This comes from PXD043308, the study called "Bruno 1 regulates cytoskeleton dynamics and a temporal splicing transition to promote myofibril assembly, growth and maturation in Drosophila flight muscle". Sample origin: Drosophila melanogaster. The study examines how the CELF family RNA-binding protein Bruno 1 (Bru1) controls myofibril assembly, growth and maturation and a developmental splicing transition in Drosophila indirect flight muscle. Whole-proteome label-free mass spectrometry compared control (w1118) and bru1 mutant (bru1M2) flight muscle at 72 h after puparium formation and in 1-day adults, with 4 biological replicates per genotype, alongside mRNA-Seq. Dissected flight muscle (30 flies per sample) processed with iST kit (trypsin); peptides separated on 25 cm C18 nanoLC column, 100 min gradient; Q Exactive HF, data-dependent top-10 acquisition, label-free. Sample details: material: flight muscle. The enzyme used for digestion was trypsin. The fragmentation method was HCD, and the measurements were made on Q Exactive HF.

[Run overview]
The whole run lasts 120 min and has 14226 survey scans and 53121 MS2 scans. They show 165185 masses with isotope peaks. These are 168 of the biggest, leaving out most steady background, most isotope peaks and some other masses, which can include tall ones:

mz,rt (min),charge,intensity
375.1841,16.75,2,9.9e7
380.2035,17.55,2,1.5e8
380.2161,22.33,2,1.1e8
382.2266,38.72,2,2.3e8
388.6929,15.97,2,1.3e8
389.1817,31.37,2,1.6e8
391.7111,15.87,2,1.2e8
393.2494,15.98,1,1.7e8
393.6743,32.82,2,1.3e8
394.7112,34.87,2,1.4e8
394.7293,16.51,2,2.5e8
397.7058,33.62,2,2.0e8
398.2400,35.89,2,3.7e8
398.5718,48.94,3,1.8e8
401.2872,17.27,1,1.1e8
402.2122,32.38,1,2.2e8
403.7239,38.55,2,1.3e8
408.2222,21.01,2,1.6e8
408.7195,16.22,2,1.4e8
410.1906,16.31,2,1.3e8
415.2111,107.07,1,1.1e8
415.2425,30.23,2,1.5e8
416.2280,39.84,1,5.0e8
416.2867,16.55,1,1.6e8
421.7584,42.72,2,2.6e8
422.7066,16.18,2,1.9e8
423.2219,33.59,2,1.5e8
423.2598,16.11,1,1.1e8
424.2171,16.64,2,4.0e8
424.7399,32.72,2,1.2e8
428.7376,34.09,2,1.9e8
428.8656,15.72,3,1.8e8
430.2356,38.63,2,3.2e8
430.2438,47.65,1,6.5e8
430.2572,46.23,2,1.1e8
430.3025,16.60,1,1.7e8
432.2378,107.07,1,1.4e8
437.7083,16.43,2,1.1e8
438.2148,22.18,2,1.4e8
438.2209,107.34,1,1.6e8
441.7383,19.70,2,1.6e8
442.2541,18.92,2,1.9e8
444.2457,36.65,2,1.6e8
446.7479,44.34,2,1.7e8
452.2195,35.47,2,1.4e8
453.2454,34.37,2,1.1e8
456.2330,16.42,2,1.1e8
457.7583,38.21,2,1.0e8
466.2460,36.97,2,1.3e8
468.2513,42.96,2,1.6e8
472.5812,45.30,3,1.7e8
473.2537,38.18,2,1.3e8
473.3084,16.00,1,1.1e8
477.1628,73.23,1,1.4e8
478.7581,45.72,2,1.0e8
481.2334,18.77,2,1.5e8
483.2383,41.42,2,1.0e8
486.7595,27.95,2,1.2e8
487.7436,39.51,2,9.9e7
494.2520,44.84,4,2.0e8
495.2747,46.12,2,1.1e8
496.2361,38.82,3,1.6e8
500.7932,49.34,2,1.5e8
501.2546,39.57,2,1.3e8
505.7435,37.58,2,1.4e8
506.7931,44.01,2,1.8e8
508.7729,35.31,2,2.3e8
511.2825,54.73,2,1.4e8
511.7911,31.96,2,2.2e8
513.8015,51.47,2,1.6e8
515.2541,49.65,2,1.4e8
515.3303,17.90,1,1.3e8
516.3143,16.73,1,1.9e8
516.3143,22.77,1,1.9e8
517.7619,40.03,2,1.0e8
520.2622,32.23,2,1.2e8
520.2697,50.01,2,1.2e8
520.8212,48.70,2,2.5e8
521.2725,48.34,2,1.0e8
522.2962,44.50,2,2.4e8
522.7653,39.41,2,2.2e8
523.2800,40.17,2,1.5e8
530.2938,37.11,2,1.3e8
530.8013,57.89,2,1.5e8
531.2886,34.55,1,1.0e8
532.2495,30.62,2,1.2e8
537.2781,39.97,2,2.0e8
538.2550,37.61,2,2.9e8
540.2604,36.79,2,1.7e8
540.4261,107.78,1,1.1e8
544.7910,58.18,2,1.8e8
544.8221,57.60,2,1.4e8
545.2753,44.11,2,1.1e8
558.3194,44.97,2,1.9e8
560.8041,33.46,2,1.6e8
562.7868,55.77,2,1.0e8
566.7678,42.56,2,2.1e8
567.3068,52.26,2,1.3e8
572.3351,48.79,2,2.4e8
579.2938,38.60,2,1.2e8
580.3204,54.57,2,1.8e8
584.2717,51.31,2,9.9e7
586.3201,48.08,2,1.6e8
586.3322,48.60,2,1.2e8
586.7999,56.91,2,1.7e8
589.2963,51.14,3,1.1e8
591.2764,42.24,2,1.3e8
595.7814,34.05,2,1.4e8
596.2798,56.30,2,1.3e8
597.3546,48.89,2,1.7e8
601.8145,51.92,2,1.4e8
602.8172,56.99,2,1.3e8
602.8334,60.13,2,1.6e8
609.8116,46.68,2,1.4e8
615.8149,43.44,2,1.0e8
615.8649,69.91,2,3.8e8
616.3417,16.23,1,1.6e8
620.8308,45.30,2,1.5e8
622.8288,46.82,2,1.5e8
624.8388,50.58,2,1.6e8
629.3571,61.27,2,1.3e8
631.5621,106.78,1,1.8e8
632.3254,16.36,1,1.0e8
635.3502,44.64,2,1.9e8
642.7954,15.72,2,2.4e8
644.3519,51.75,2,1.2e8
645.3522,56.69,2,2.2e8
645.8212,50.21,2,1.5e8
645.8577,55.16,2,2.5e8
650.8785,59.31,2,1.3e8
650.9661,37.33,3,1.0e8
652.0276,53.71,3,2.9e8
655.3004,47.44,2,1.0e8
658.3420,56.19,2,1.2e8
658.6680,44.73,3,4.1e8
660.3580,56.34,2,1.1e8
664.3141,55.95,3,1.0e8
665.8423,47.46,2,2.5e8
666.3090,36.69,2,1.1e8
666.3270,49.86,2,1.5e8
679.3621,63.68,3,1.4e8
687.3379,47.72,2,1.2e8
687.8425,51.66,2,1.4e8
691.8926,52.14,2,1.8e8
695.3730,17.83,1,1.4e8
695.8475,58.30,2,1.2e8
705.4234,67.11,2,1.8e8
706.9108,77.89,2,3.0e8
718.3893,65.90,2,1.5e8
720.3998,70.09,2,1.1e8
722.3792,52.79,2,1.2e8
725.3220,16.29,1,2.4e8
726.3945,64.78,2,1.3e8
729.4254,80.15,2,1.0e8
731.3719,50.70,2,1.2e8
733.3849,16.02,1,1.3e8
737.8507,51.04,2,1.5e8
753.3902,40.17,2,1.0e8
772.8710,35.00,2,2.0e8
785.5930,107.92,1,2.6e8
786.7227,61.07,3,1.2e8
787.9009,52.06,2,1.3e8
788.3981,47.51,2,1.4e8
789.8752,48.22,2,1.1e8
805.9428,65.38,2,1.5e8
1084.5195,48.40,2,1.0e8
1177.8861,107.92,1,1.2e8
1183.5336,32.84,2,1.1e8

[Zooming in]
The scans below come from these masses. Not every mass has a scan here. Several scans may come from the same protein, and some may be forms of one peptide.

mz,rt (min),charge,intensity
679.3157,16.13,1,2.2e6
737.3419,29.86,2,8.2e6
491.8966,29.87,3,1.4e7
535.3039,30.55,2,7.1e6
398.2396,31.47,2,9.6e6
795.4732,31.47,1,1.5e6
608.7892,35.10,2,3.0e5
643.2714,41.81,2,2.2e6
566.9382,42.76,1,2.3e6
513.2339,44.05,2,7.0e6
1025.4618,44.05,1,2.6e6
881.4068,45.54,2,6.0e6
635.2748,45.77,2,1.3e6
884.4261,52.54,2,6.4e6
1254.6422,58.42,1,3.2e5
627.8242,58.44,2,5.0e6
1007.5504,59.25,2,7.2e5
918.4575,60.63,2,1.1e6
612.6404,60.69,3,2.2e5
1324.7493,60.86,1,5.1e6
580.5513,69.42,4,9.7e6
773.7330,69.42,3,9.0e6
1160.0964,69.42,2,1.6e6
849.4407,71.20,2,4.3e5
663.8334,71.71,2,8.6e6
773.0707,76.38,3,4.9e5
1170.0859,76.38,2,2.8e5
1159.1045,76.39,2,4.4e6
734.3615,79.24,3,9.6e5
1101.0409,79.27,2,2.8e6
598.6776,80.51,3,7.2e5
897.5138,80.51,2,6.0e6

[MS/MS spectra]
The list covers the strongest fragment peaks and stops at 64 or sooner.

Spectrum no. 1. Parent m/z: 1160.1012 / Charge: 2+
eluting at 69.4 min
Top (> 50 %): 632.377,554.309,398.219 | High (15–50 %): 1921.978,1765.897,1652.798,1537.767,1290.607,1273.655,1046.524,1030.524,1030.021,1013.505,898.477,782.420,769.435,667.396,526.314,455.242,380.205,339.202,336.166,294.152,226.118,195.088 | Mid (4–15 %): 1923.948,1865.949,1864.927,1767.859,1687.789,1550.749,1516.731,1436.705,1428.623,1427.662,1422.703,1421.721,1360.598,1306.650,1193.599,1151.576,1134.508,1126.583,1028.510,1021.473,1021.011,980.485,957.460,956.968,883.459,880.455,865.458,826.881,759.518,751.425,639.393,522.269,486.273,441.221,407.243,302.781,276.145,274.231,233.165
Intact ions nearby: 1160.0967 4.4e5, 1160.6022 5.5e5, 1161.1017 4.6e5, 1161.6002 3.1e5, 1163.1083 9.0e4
Marked peaks:
632.377: y5+
769.435: y6+
898.477: y7+
1013.505: y8+
1126.583: y9+
1273.655: y10+
1436.705: y11+
1537.767: y12+
1652.798: y13+
1765.897: y14+
1864.927: y15+
1921.978: y16+
1030.021: y17++
398.219: b3+
455.242: b4+
554.309: b5+
667.396: b6+
782.420: b7+
883.459: b8+
1046.524: b9+
1193.599: b10+
1421.721: b12+
1550.749: b13+
1687.789: b14+
956.968: b16++
880.455: y7-H2O+
1021.011: y17-H2O++
380.205: b3-H2O+
865.458: b8-H2O+
1028.510: b9-H2O+
233.165: a2+
526.314: a5+
1151.576: prec-NH3++
195.088: int(HG)
226.118: int(PQ)
339.202: int(PQL)
407.243: int(LHGV)
486.273: int(PQLF)
1030.524: y17++ iso1
Sequence: FLHGVLDTYFIDEHPQLFK (90%)
From: Pyruvate carboxylase (Pcb, Q0E9E2)

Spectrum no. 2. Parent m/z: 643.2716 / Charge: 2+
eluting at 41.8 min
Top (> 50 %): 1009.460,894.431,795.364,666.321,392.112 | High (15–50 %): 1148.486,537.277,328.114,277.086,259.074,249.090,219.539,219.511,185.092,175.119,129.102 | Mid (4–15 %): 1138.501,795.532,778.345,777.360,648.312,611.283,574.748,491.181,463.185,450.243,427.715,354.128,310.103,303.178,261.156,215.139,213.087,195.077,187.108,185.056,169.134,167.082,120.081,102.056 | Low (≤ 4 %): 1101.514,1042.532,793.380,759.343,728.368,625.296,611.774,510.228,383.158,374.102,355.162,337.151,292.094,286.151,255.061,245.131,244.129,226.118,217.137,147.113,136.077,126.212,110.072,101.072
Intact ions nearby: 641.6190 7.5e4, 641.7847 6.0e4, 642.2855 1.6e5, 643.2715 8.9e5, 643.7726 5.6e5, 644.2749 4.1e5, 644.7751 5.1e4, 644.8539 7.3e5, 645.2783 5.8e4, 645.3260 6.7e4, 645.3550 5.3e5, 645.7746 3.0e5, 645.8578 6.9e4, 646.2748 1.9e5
Marked peaks:
175.119: y1+
303.178: y2+
450.243: y3+
537.277: y4+
666.321: y5+
795.364: y6+
894.431: y7+
1009.460: y8+
1138.501: y9+
277.086: b2+
392.112: b3+
491.181: b4+
286.151: y2-NH3+
648.312: y5-H2O+
777.360: y6-H2O+
213.087: b2-CH4SO+
259.074: b2-H2O+
328.114: b3-CH4SO+
374.102: b3-H2O+
249.090: a2+
463.185: a4+
101.072: Q immonium
102.056: E immonium
120.081: F immonium
Sequence: M[Oxidation]EDVEESFQR (99%)
From: Pyruvate carboxylase (Pcb, Q0E9E2)

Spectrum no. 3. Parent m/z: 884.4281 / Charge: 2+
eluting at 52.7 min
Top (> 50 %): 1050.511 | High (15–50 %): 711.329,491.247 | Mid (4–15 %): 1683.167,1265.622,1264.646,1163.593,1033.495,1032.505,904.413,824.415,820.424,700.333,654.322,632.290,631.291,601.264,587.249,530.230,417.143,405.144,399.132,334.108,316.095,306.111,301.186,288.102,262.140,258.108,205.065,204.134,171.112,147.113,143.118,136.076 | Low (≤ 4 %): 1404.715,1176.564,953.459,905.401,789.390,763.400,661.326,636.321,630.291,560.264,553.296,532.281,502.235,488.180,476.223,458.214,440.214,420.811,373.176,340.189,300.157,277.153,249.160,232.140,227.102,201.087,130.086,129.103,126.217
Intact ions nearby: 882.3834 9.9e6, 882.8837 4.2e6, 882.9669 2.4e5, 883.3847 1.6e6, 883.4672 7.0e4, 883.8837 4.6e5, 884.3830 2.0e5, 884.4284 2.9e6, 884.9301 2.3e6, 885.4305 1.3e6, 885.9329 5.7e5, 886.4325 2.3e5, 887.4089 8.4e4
Marked peaks:
147.113: y1+
262.140: y2+
491.247: y4+
711.329: y6+
824.415: y7+
953.459: y8+
1050.511: y9+
1163.593: y10+
1264.646: y11+
171.112: b2+
300.157: b3+
129.103: y1-H2O+
130.086: y1-NH3+
373.176: y3-NH3+
1032.505: y9-H2O+
1033.495: y9-NH3+
440.214: b5-CH4SO+
587.249: b6-H2O+
700.333: b7-H2O+
143.118: a2+
201.087: int(AE)
205.065: int(GM[Oxidation])
227.102: int(PE)
258.108: int(AEG)
288.102: int(GM[Oxidation]T-H2O)
306.111: int(GM[Oxidation]T)
316.095: int(EGM[Oxidation]-H2O)
334.108: int(EGM[Oxidation])
340.189: int(LPE)
405.144: int(AEGM[Oxidation])
136.076: Y immonium
Sequence: VAEGM[Oxidation]TLPELGYTQDK (99%)
From: Pyruvate carboxylase (Pcb, Q0E9E2)

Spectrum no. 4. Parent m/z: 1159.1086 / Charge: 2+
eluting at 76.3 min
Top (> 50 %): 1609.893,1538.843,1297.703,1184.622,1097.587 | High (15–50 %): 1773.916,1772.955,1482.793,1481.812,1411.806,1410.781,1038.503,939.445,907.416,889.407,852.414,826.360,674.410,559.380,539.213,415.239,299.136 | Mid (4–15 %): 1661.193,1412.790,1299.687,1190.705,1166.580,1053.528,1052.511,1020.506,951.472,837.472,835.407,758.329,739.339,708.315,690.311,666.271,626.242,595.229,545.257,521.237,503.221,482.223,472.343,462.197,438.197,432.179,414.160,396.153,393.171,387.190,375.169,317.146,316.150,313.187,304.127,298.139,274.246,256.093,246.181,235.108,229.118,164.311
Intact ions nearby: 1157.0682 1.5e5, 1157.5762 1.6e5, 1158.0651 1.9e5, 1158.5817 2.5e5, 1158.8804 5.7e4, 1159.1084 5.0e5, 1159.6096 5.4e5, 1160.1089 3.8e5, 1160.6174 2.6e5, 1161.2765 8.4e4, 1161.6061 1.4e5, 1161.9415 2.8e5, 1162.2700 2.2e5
Marked peaks:
246.181: y2+
472.343: y4+
559.380: y5+
674.410: y6+
837.472: y7+
1097.587: y9+
1184.622: y10+
1297.703: y11+
1410.781: y12+
1481.812: y13+
1538.843: y14+
1609.893: y15+
1772.955: y16+
229.118: b2+
316.150: b3+
387.190: b4+
545.257: b6+
708.315: b7+
907.416: b10+
1020.506: b11+
298.139: b3-H2O+
690.311: b7-H2O+
889.407: b10-H2O+
235.108: int(AY)
313.187: int(AGAI)
317.146: int(SASA)
539.213: int(PYYD)
626.242: int(PYYDS)
Sequence: LDSASAYAGAIISPYYDSLLVK (90%)
From: Pyruvate carboxylase (Pcb, Q0E9E2)

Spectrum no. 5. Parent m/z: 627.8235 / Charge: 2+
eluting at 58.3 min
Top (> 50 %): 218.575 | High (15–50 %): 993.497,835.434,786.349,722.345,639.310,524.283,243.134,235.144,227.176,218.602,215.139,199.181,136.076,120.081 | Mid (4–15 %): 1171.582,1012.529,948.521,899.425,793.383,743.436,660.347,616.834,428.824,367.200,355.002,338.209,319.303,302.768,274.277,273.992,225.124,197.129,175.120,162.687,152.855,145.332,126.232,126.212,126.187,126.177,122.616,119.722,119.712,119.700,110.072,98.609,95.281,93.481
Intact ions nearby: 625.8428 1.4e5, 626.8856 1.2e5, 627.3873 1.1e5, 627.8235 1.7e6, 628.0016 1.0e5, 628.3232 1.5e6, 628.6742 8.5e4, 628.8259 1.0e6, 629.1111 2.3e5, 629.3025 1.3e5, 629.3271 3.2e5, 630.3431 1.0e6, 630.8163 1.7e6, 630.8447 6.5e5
Marked peaks:
175.120: y1+
524.283: y4+
639.310: y5+
786.349: y6+
899.425: y7+
1012.529: y8+
243.134: b2+
722.345: y6-CH4SO+
835.434: y7-CH4SO+
948.521: y8-CH4SO+
225.124: b2-H2O+
338.209: b3-H2O+
215.139: a2+
120.081: F immonium
Sequence: ELLLM[Oxidation]DTTFR (99%)
From: Pyruvate carboxylase (Pcb, Q0E9E2)

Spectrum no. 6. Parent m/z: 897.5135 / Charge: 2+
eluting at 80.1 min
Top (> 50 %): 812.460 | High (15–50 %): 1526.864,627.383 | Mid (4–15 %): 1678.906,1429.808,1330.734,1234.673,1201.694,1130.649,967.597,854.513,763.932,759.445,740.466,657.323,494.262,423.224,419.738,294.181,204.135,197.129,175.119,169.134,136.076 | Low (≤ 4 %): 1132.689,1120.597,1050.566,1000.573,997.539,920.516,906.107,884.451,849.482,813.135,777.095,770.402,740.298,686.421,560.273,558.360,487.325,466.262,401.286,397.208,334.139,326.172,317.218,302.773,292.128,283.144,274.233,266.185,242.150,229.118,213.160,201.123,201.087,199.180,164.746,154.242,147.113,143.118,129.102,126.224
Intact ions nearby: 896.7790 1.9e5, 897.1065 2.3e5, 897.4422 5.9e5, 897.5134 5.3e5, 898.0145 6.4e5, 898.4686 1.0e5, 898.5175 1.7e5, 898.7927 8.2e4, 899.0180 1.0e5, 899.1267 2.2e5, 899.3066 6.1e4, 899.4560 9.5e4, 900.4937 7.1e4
Marked peaks:
175.119: y1+
401.286: y3+
627.383: y5+
740.466: y6+
854.513: y7+
967.597: y8+
1130.649: y9+
1201.694: y10+
1330.734: y11+
1429.808: y12+
1526.864: y13+
763.932: y13++
812.460: y14++
143.118: a2+
169.134: int(PV-CO)
197.129: int(PV)
201.087: int(EA)
201.123: int(VE-CO)
229.118: int(VE)
294.181: int(PPV)
326.172: int(PVE)
397.208: int(PVEA)
423.224: int(PPVE)
494.262: int(PPVEA)
560.273: int(PVEAY)
657.323: int(PPVEAY)
136.076: Y immonium
Sequence: GLPPVEAYLNIPELIR (99%)
From: Pyruvate carboxylase (Pcb, Q0E9E2)
Looks chimeric with: GEFYNEASNMQLAIAEAYQAGLIGK (3+), giving y1+ 147.113, y2+ 204.135, y3+ 317.218, b3+ 334.139, y5+ 487.325, y6+ 558.360, y7+ 686.421, y8+ 849.482, y9+ 920.516, y11+ 1120.597

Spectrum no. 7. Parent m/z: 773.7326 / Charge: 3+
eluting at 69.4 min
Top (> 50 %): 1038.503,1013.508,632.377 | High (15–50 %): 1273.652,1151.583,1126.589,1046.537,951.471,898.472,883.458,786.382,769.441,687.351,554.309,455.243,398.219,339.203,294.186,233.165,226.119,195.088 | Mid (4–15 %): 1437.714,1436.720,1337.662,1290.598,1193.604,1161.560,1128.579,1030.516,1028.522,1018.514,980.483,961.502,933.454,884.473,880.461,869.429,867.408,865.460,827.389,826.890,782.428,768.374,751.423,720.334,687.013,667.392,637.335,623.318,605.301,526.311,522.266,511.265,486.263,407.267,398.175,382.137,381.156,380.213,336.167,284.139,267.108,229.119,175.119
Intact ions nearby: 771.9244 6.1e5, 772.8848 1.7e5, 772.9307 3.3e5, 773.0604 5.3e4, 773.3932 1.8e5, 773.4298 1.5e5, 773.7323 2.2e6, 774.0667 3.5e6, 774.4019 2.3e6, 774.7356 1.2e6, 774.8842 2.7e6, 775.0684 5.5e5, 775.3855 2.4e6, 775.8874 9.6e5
The same neutral mass as scan 1, at another charge and at about the same time. Shared peaks include that scan's b10+, y5+, y6+, y7+, y8+, y9+, y10+ and y11+.
Marked peaks:
294.186: y2+
407.267: y3+
632.377: y5+
769.441: y6+
898.472: y7+
1013.508: y8+
1126.589: y9+
1273.652: y10+
637.335: y10++
1436.720: y11+
826.890: y13++
961.502: y16++
687.013: y17+++
398.219: b3+
455.243: b4+
554.309: b5+
667.392: b6+
782.428: b7+
883.458: b8+
1046.537: b9+
1193.604: b10+
880.461: y7-H2O+
380.213: b3-H2O+
865.460: b8-H2O+
1028.522: b9-H2O+
233.165: a2+
526.311: a5+
195.088: int(HG)
226.119: int(PQ)
229.119: int(LD)
267.108: int(EH)
339.203: int(PQL)
382.137: int(DEH)
687.351: y17+++ iso1
827.389: y13++ iso1
Sequence: FLHGVLDTYFIDEHPQLFK (99%)
From: Pyruvate carboxylase (Pcb, Q0E9E2)

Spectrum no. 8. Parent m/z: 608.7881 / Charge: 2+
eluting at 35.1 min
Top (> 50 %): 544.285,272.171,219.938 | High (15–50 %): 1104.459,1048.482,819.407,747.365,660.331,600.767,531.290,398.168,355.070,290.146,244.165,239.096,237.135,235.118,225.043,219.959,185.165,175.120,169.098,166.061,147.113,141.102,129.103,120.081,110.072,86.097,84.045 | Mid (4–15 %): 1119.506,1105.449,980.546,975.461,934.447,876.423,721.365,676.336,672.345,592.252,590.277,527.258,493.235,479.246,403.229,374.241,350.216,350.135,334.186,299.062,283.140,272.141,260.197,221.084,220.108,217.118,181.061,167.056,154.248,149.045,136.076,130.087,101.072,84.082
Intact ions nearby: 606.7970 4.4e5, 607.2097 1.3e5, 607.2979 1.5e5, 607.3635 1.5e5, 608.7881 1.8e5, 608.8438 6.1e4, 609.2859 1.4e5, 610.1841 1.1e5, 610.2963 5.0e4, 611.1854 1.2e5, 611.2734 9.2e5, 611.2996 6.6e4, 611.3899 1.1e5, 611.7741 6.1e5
Marked peaks:
175.120: y1+
544.285: y5+
672.345: y6+
819.407: y7+
934.447: y8+
1048.482: y9+
169.098: b2+
283.140: b3+
398.168: b4+
527.258: y5-NH3+
141.102: a2+
84.045: Q-NH3 immonium
101.072: Q immonium
120.081: F immonium
Sequence: PANDFQPNTGR (99%)
From: Pyruvate carboxylase (Pcb, Q0E9E2)

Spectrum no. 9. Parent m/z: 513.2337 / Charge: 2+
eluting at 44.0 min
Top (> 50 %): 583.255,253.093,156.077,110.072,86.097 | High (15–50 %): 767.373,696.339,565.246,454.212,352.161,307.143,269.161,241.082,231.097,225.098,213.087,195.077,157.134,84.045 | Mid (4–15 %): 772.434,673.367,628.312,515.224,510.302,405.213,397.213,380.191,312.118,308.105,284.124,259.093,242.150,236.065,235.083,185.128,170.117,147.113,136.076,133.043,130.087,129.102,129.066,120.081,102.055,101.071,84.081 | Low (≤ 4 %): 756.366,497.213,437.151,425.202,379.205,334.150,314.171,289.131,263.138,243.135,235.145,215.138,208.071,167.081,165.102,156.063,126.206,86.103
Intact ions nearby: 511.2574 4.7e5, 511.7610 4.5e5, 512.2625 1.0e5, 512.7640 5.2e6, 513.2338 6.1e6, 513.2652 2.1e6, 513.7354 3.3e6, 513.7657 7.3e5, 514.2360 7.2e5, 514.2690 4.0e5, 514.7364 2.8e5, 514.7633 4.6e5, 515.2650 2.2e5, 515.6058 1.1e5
Marked peaks:
147.113: y1+
307.143: y2+
454.212: y3+
583.255: y4+
696.339: y5+
767.373: y6+
259.093: b2+
129.102: y1-H2O+
130.087: y1-NH3+
289.131: y2-H2O+
565.246: y4-H2O+
241.082: b2-H2O+
312.118: b3-H2O+
425.202: b4-H2O+
102.055: a1+
231.097: a2+
157.134: int(AL-CO)
185.128: int(AL)
215.138: int(LE-CO)
243.135: int(LE)
308.105: int(FC[Carbamidomethyl])
314.171: int(EAL)
437.151: int(EFC[Carbamidomethyl])
84.045: E-H2O immonium
84.081: K-NH3 immonium
86.097: L/I immonium
120.081: F immonium
133.043: C(cam) immonium
Sequence: EEALEFC[Carbamidomethyl]K (99%)
From: Pyruvate carboxylase (Pcb, Q0E9E2)

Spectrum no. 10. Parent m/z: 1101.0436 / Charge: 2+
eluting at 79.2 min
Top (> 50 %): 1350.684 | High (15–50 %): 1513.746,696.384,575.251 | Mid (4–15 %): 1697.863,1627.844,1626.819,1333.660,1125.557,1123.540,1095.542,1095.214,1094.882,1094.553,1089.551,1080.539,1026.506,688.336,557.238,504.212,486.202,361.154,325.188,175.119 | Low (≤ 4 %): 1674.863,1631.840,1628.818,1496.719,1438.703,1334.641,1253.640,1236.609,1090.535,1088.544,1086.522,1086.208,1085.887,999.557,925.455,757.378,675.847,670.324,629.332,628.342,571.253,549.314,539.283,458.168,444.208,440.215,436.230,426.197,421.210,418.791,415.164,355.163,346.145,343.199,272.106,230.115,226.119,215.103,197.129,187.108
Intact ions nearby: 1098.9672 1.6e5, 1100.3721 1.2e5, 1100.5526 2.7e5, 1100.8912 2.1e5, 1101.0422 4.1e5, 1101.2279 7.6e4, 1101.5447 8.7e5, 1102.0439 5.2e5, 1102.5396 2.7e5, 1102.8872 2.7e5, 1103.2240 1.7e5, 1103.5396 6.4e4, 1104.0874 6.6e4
Marked peaks:
175.119: y1+
436.230: y3+
549.314: y4+
696.384: y5+
925.455: y7+
1026.506: y8+
1125.557: y9+
1253.640: y10+
1350.684: y11+
675.847: y11++
1513.746: y12+
757.378: y12++
1626.819: y13+
1697.863: y14+
215.103: b2+
346.145: b3+
504.212: b5+
575.251: b6+
688.336: b7+
1236.609: y10-NH3+
1333.660: y11-NH3+
1496.719: y12-NH3+
415.164: b4-H2O+
486.202: b5-H2O+
557.238: b6-H2O+
670.324: b7-H2O+
187.108: a2+
226.119: int(PQ)
230.115: int(SAA)
325.188: int(PQV)
343.199: int(SAAL)
361.154: int(MSAA)
Sequence: DVMSAALYPQVTNDFLNFR (99%)
From: Pyruvate carboxylase (Pcb, Q0E9E2)

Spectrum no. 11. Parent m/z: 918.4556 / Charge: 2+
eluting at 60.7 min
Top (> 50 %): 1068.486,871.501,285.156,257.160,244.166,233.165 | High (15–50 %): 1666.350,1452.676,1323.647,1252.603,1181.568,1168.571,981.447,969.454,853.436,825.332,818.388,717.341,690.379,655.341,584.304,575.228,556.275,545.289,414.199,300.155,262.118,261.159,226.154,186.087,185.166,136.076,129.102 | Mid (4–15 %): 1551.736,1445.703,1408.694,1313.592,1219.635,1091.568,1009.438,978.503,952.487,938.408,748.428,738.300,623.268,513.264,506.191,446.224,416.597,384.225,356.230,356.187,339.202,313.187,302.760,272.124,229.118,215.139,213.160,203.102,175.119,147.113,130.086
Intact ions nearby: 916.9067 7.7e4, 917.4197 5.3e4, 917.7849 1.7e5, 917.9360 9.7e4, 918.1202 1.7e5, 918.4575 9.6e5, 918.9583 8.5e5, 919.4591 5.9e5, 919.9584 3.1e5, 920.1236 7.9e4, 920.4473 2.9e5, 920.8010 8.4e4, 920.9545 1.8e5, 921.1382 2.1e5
Marked peaks:
147.113: y1+
244.166: y2+
446.224: y4+
545.289: y5+
717.341: y7+
818.388: y8+
981.447: y9+
1068.486: y10+
1181.568: y11+
1252.603: y12+
1323.647: y13+
1452.676: y14+
186.087: b3+
285.156: b4+
384.225: b5+
513.264: b6+
584.304: b7+
655.341: b8+
129.102: y1-H2O+
130.086: y1-NH3+
226.154: y2-H2O+
257.160: a4+
356.230: a5+
229.118: int(VE)
272.124: int(EAA)
300.155: int(VEA)
313.187: int(GGVV)
136.076: Y immonium
Sequence: AGGVVEAAISYTGDVSDPK (99%)
From: Pyruvate carboxylase (Pcb, Q0E9E2)

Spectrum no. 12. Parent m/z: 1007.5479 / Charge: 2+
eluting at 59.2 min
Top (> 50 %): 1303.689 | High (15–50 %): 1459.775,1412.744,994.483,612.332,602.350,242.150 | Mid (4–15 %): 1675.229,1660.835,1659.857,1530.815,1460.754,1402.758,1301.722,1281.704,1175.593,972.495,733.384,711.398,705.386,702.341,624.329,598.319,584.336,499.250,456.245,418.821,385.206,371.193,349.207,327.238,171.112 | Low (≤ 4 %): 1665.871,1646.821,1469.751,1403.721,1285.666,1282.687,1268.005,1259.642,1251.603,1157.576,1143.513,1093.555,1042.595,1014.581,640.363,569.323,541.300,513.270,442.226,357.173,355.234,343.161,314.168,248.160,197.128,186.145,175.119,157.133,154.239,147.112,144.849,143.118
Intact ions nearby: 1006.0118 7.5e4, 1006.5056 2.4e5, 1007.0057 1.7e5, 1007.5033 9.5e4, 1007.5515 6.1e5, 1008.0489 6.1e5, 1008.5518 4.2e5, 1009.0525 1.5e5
Marked peaks:
147.112: y1+
248.160: y2+
349.207: y3+
602.350: y6+
994.483: y10+
1093.555: y11+
1303.689: y13+
1402.758: y14+
1459.775: y15+
1530.815: y16+
1659.857: y17+
171.112: b2+
242.150: b3+
355.234: b4+
612.332: b7+
711.398: b8+
1412.744: b15+
1469.751: b16+
1665.871: b18+
584.336: y6-H2O+
1285.666: y13-H2O+
143.118: a2+
327.238: a4+
197.128: int(VP)
314.168: int(AIE)
371.193: int(IEAG)
385.206: int(AAIE)
Sequence: VAAIEAGVPIVPGTDGPVTTK and a sodium ion in place of a proton (+21.982 Da), position not fixed by the fragments (90%)
From: Pyruvate carboxylase (Pcb, Q0E9E2)

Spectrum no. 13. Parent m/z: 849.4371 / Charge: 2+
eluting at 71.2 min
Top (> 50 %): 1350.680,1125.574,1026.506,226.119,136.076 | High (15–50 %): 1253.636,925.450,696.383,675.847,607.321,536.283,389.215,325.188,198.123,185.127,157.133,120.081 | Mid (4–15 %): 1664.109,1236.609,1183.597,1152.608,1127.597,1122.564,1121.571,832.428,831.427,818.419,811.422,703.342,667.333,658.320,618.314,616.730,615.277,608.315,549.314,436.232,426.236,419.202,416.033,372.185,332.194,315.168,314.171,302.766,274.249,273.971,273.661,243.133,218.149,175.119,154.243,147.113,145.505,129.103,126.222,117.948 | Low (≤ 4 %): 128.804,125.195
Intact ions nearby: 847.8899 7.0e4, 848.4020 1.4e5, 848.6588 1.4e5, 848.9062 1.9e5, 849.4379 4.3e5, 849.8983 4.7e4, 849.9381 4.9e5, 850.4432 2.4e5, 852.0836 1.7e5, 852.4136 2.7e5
Compared with scan 10, this peptide measures about 503.21 Da lighter. Shared peaks include scan 10's y4+, y5+, y7+, y8+, y9+, y10+, y11+ and y11++. Moved by the same mass: scan 10's b7+ to 185.127 (b2+ here).
Marked peaks:
175.119: y1+
436.232: y3+
549.314: y4+
696.383: y5+
811.422: y6+
925.450: y7+
1026.506: y8+
1125.574: y9+
1253.636: y10+
1350.680: y11+
675.847: y11++
185.127: b2+
419.202: y3-NH3+
1236.609: y10-NH3+
618.314: y10-H2O++
667.333: y11-NH3++
157.133: a2+
198.123: int(PQ-CO)
226.119: int(PQ)
315.168: int(VTN)
325.188: int(PQV)
426.236: int(PQVT)
120.081: F immonium
136.076: Y immonium
Sequence: ALYPQVTNDFLNFR (99%)
From: Pyruvate carboxylase (Pcb, Q0E9E2)

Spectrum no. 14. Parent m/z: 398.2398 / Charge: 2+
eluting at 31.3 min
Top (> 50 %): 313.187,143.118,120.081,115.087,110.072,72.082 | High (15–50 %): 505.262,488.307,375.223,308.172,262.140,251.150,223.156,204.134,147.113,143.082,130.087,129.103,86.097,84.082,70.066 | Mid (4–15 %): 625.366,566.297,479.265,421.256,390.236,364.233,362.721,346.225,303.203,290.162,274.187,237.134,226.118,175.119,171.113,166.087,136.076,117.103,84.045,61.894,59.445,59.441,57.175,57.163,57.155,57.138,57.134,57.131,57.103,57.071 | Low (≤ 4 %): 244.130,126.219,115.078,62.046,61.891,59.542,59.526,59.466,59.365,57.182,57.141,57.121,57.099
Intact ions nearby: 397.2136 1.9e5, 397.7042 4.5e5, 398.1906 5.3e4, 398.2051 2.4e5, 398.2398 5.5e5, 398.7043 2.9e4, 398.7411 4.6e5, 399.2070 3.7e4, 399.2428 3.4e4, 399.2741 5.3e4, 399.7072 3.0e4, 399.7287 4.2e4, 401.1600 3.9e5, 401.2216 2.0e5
Marked peaks:
147.113: y1+
262.140: y2+
375.223: y3+
488.307: y4+
625.366: y5+
313.187: y5++
362.721: y6++
171.113: b2+
308.172: b3+
421.256: b4+
129.103: y1-H2O+
130.087: y1-NH3+
244.130: y2-H2O+
290.162: b3-H2O+
143.118: a2+
223.156: int(HI-CO)
237.134: int(VH)
251.150: int(HI)
364.233: int(HIL)
479.265: int(HILD)
72.082: V immonium
84.082: K-NH3 immonium
86.097: L/I immonium
110.072: H immonium
Sequence: AVHILDK (99%)
From: Pyruvate carboxylase (Pcb, Q0E9E2)

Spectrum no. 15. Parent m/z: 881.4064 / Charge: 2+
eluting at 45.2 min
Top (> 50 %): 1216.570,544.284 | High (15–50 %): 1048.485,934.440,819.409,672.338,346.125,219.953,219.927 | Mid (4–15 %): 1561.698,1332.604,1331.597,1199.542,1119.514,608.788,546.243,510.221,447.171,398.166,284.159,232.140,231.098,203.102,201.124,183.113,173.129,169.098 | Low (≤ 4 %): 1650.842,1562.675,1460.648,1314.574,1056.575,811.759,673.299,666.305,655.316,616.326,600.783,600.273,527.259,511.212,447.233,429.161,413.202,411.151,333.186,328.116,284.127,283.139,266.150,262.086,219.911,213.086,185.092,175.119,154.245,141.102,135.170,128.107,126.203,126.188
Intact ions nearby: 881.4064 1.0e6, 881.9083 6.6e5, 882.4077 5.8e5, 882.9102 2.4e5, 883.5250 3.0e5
Compared with scan 8, the neutral mass is about 545.24 Da heavier. Shared peaks include that scan's y1+, y5+, y6+, y7+, y8+ and y9+.
Marked peaks:
175.119: y1+
232.140: y2+
333.186: y3+
447.233: y4+
544.284: y5+
672.338: y6+
819.409: y7+
934.440: y8+
1048.485: y9+
1119.514: y10+
1216.570: y11+
608.788: y11++
1331.597: y12+
666.305: y12++
1460.648: y13+
1561.698: y14+
201.124: b2+
546.243: b5+
527.259: y5-NH3+
655.316: y6-NH3+
1199.542: y11-NH3+
600.273: y11-NH3++
1314.574: y12-NH3+
183.113: b2-H2O+
284.159: b3-H2O+
413.202: b4-H2O+
173.129: a2+
141.102: int(PA-CO)
169.098: int(PA)
185.092: int(DP-CO)
203.102: int(TT)
213.086: int(DP)
231.098: int(TE)
283.139: int(PAN)
284.127: int(DPA)
328.116: int(TED-H2O)
346.125: int(TED)
398.166: int(DPAN)
447.171: int(TTED)
673.299: int(PANDFQ)
1332.604: y12+ iso1
Sequence: VTTEDPANDFQPNTGR (99%)
From: Pyruvate carboxylase (Pcb, Q0E9E2)

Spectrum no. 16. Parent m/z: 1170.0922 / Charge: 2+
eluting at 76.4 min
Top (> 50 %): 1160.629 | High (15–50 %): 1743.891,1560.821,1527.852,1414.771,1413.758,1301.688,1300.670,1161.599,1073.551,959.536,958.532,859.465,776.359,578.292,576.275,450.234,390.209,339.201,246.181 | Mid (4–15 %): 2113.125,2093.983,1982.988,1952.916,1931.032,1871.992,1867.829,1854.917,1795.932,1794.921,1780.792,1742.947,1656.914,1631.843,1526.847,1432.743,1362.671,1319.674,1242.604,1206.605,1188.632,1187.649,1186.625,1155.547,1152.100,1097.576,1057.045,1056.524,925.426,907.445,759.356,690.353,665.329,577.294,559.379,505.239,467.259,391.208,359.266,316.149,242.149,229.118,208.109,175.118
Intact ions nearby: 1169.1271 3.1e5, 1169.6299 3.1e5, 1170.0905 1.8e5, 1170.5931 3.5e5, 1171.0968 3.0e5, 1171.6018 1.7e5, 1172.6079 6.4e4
Against scan 4, this peptide measures about 21.97 Da heavier. Recurring here: that scan's b2+, b3+, y2+ and y5+. Moved by the same mass: scan 4's y10+ to 1206.605, y11+ to 1319.674, y12+ to 1432.743, y14+ to 1560.821, y15+ to 1631.843.
Marked peaks:
246.181: y2+
359.266: y3+
559.379: y5+
859.465: y7+
1206.605: y10+
1319.674: y11+
1432.743: y12+
1560.821: y14+
1631.843: y15+
1794.921: y16+
229.118: b2+
316.149: b3+
1780.792: b17+
1867.829: b18+
2093.983: b20+
1301.688: y11-H2O+
1414.771: y12-H2O+
1161.599: prec-NH3++
242.149: int(GAI)
1795.932: y16+ iso1
Sequence: LDSASAYAGAIISPYYDSLLVK + a sodium ion in place of a proton (+21.982 Da) (site open) (90%)
From: Pyruvate carboxylase (Pcb, Q0E9E2)

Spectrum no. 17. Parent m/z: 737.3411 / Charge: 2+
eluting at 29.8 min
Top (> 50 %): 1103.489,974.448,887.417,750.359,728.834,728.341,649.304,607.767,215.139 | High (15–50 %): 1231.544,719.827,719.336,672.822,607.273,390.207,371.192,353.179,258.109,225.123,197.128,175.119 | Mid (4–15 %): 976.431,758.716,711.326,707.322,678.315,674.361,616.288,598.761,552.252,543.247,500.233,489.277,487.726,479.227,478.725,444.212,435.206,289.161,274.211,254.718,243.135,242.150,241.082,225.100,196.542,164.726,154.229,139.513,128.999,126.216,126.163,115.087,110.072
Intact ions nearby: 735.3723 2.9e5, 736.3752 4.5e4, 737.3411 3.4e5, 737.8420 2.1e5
Marked peaks:
175.119: y1+
289.161: y2+
390.207: y3+
489.277: y4+
649.304: y5+
750.359: y6+
887.417: y7+
444.212: y7++
974.448: y8+
487.726: y8++
1103.489: y9+
552.252: y9++
1231.544: y10+
616.288: y10++
672.822: y11++
243.135: b2+
371.192: b3+
500.233: b4+
435.206: y7-H2O++
478.725: y8-H2O++
543.247: y9-H2O++
607.273: y10-H2O++
607.767: y10-NH3++
225.123: b2-H2O+
353.179: b3-H2O+
215.139: a2+
728.341: prec-H2O++
728.834: prec-NH3++
225.100: int(SH)
242.150: int(LQ)
258.109: int(QE)
110.072: H immonium
Sequence: ELQESHTC[Carbamidomethyl]VTNR (99%)
From: Pyruvate carboxylase (Pcb, Q0E9E2)

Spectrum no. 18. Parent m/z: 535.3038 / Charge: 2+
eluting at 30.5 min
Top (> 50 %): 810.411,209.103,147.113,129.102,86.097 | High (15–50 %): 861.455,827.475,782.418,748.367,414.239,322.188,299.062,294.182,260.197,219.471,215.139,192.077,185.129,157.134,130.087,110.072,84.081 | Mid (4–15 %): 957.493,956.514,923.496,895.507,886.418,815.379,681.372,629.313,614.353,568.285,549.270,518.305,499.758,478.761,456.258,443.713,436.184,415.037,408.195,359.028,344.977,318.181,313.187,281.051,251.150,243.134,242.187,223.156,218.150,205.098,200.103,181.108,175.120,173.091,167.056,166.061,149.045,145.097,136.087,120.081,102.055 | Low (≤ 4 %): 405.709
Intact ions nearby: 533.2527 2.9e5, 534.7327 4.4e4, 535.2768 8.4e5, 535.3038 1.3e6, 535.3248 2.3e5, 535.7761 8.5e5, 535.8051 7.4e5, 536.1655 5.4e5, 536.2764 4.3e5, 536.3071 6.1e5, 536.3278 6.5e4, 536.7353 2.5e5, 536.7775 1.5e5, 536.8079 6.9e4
Marked peaks:
147.113: y1+
260.197: y2+
614.353: y6+
827.475: y8+
414.239: y8++
956.514: y9+
478.761: y9++
243.134: b2+
456.258: b4+
681.372: b7+
810.411: b8+
405.709: b8++
923.496: b9+
129.102: y1-H2O+
130.087: y1-NH3+
242.187: y2-H2O+
215.139: a2+
782.418: a8+
84.081: K-NH3 immonium
86.097: L/I immonium
102.055: E immonium
Sequence: IEGRPGAELK (99%)
From: Pyruvate carboxylase (Pcb, Q0E9E2)
Looks chimeric with: AHIAQLC[Carbamidomethyl]EK (2+), giving b2+ 209.103, b3+ 322.188, y3+ 436.184, y4+ 549.270, y6+ 748.367, y7+ 861.455

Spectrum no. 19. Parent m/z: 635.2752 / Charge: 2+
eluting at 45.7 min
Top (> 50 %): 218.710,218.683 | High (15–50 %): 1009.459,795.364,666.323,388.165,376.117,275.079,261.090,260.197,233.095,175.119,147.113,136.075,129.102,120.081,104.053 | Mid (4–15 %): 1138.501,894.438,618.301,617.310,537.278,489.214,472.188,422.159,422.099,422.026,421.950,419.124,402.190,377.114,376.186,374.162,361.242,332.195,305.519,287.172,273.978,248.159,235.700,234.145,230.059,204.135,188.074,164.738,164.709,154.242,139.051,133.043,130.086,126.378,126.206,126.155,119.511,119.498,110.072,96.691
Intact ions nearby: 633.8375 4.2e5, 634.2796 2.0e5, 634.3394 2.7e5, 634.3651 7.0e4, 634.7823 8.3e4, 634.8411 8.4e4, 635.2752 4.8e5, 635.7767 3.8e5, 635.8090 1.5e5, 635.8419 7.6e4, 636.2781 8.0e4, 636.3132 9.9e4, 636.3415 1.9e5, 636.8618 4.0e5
Against scan 2, this peptide measures about 15.99 Da lighter. The peaks in common include scan 2's y1+, y4+, y5+, y6+, y7+, y8+ and y9+. Moved by the same mass: scan 2's b2+ to 261.090, b3+ to 376.117.
Marked peaks:
175.119: y1+
537.278: y4+
666.323: y5+
795.364: y6+
894.438: y7+
1009.459: y8+
1138.501: y9+
261.090: b2+
376.117: b3+
233.095: a2+
104.053: M immonium
120.081: F immonium
Sequence: MEDVEESFQR (99%)
From: Pyruvate carboxylase (Pcb, Q0E9E2)

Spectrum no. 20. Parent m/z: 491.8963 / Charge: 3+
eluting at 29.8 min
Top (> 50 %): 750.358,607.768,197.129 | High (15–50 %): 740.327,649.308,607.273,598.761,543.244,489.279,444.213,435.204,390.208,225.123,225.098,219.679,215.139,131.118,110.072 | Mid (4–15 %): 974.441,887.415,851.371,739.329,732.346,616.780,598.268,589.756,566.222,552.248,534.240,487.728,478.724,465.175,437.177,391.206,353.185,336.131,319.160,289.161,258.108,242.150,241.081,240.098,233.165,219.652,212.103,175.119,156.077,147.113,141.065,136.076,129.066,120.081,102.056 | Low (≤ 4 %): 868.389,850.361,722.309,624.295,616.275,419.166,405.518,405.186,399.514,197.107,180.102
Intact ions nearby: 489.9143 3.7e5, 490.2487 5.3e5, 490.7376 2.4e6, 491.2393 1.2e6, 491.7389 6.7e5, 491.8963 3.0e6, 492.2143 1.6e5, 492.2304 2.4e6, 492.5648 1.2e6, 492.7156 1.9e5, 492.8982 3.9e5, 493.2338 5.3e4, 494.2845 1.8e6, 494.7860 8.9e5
The same neutral mass as scan 17, at another charge and at about the same time. Recurring here: that scan's y5+, y6+, y7+, y7++, y8+, y8++, y9++ and y10++.
Marked peaks:
175.119: y1+
289.161: y2+
390.208: y3+
489.279: y4+
649.308: y5+
750.358: y6+
887.415: y7+
444.213: y7++
974.441: y8+
487.728: y8++
552.248: y9++
616.275: y10++
732.346: y6-H2O+
435.204: y7-H2O++
478.724: y8-H2O++
543.244: y9-H2O++
607.273: y10-H2O++
607.768: y10-NH3++
225.123: b2-H2O+
353.185: b3-H2O+
102.056: a1+
215.139: a2+
225.098: int(SH)
240.098: int(QE-H2O)
242.150: int(LQ)
258.108: int(QE)
110.072: H immonium
Sequence: ELQESHTC[Carbamidomethyl]VTNR (99%)
From: Pyruvate carboxylase (Pcb, Q0E9E2)

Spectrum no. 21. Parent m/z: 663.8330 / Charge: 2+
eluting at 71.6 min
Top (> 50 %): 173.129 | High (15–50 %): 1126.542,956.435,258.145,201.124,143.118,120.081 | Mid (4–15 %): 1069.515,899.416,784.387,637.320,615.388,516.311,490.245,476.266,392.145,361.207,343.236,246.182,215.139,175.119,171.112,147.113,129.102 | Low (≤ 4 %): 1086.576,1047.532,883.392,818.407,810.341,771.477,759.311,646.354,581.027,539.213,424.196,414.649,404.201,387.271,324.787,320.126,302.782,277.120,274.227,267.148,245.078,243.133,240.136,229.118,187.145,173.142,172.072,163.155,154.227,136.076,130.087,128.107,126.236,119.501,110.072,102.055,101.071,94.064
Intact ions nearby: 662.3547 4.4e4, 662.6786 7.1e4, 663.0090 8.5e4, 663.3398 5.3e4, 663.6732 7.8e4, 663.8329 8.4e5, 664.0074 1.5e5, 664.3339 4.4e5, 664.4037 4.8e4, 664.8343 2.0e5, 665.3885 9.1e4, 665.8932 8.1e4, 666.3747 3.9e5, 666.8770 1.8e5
Marked peaks:
147.113: y1+
246.182: y2+
361.207: y3+
637.320: y5+
784.387: y6+
899.416: y7+
956.435: y8+
1069.515: y9+
1126.542: y10+
201.124: b2+
258.145: b3+
129.102: y1-H2O+
130.087: y1-NH3+
240.136: b3-H2O+
173.129: a2+
143.118: int(LG-CO)
171.112: int(LG)
245.078: int(ED)
277.120: int(FE)
320.126: int(GDF)
392.145: int(FED)
539.213: int(DFFE)
102.055: E immonium
120.081: F immonium
Sequence: SLGLGDFFEDVK (99%)
From: Pyruvate carboxylase (Pcb, Q0E9E2)

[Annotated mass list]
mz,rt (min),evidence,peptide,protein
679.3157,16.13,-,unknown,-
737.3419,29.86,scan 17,ELQESHTC[Carbamidomethyl]VTNR,Pcb
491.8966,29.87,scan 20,ELQESHTC[Carbamidomethyl]VTNR,Pcb
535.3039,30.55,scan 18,IEGRPGAELK,Pcb
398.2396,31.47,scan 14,AVHILDK,Pcb
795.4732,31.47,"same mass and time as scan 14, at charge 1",AVHILDK,Pcb
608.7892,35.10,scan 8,PANDFQPNTGR,Pcb
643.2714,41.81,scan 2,M[Oxidation]EDVEESFQR,Pcb
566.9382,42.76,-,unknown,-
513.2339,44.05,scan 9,EEALEFC[Carbamidomethyl]K,Pcb
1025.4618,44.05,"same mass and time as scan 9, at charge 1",EEALEFC[Carbamidomethyl]K,Pcb
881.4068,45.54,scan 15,VTTEDPANDFQPNTGR,Pcb
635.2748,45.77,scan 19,MEDVEESFQR,Pcb
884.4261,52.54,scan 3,VAEGM[Oxidation]TLPELGYTQDK,Pcb
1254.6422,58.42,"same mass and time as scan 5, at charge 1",ELLLM[Oxidation]DTTFR,Pcb
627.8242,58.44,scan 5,ELLLM[Oxidation]DTTFR,Pcb
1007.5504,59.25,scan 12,"VAAIEAGVPIVPGTDGPVTTK, carrying a sodium ion in place of a proton (+21.982 Da) at an undetermined site",Pcb
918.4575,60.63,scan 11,AGGVVEAAISYTGDVSDPK,Pcb
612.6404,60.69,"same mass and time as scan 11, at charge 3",AGGVVEAAISYTGDVSDPK,Pcb
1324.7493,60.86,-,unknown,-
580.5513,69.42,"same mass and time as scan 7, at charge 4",FLHGVLDTYFIDEHPQLFK,Pcb
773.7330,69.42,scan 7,FLHGVLDTYFIDEHPQLFK,Pcb
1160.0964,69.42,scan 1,FLHGVLDTYFIDEHPQLFK,Pcb
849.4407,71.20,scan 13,ALYPQVTNDFLNFR,Pcb
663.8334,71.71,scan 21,SLGLGDFFEDVK,Pcb
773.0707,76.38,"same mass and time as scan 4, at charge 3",LDSASAYAGAIISPYYDSLLVK,Pcb
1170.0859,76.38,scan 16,"LDSASAYAGAIISPYYDSLLVK plus a sodium ion in place of a proton (+21.982 Da), site not determined",Pcb
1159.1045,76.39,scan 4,LDSASAYAGAIISPYYDSLLVK,Pcb
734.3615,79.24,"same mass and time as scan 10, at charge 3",DVMSAALYPQVTNDFLNFR,Pcb
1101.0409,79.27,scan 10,DVMSAALYPQVTNDFLNFR,Pcb
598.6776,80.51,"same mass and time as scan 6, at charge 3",GLPPVEAYLNIPELIR,Pcb
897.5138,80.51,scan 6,GLPPVEAYLNIPELIR,Pcb

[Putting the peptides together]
- Scans 1, 2, 3, 4, 5, 6, 7, 8, 9, 10, 11, 12, 13, 14, 15, 16, 17, 18, 19, 20 and 21: 17 peptides of Pyruvate carboxylase (Pcb, Q0E9E2). These scans cover residues 91-106, 159-187, 212-221, 353-368, 380-395, 409-430, 473-491, 581-590, 715-733, 899-910, 993-1002, 1012-1042 and 1105-1111 of its 1197 residues.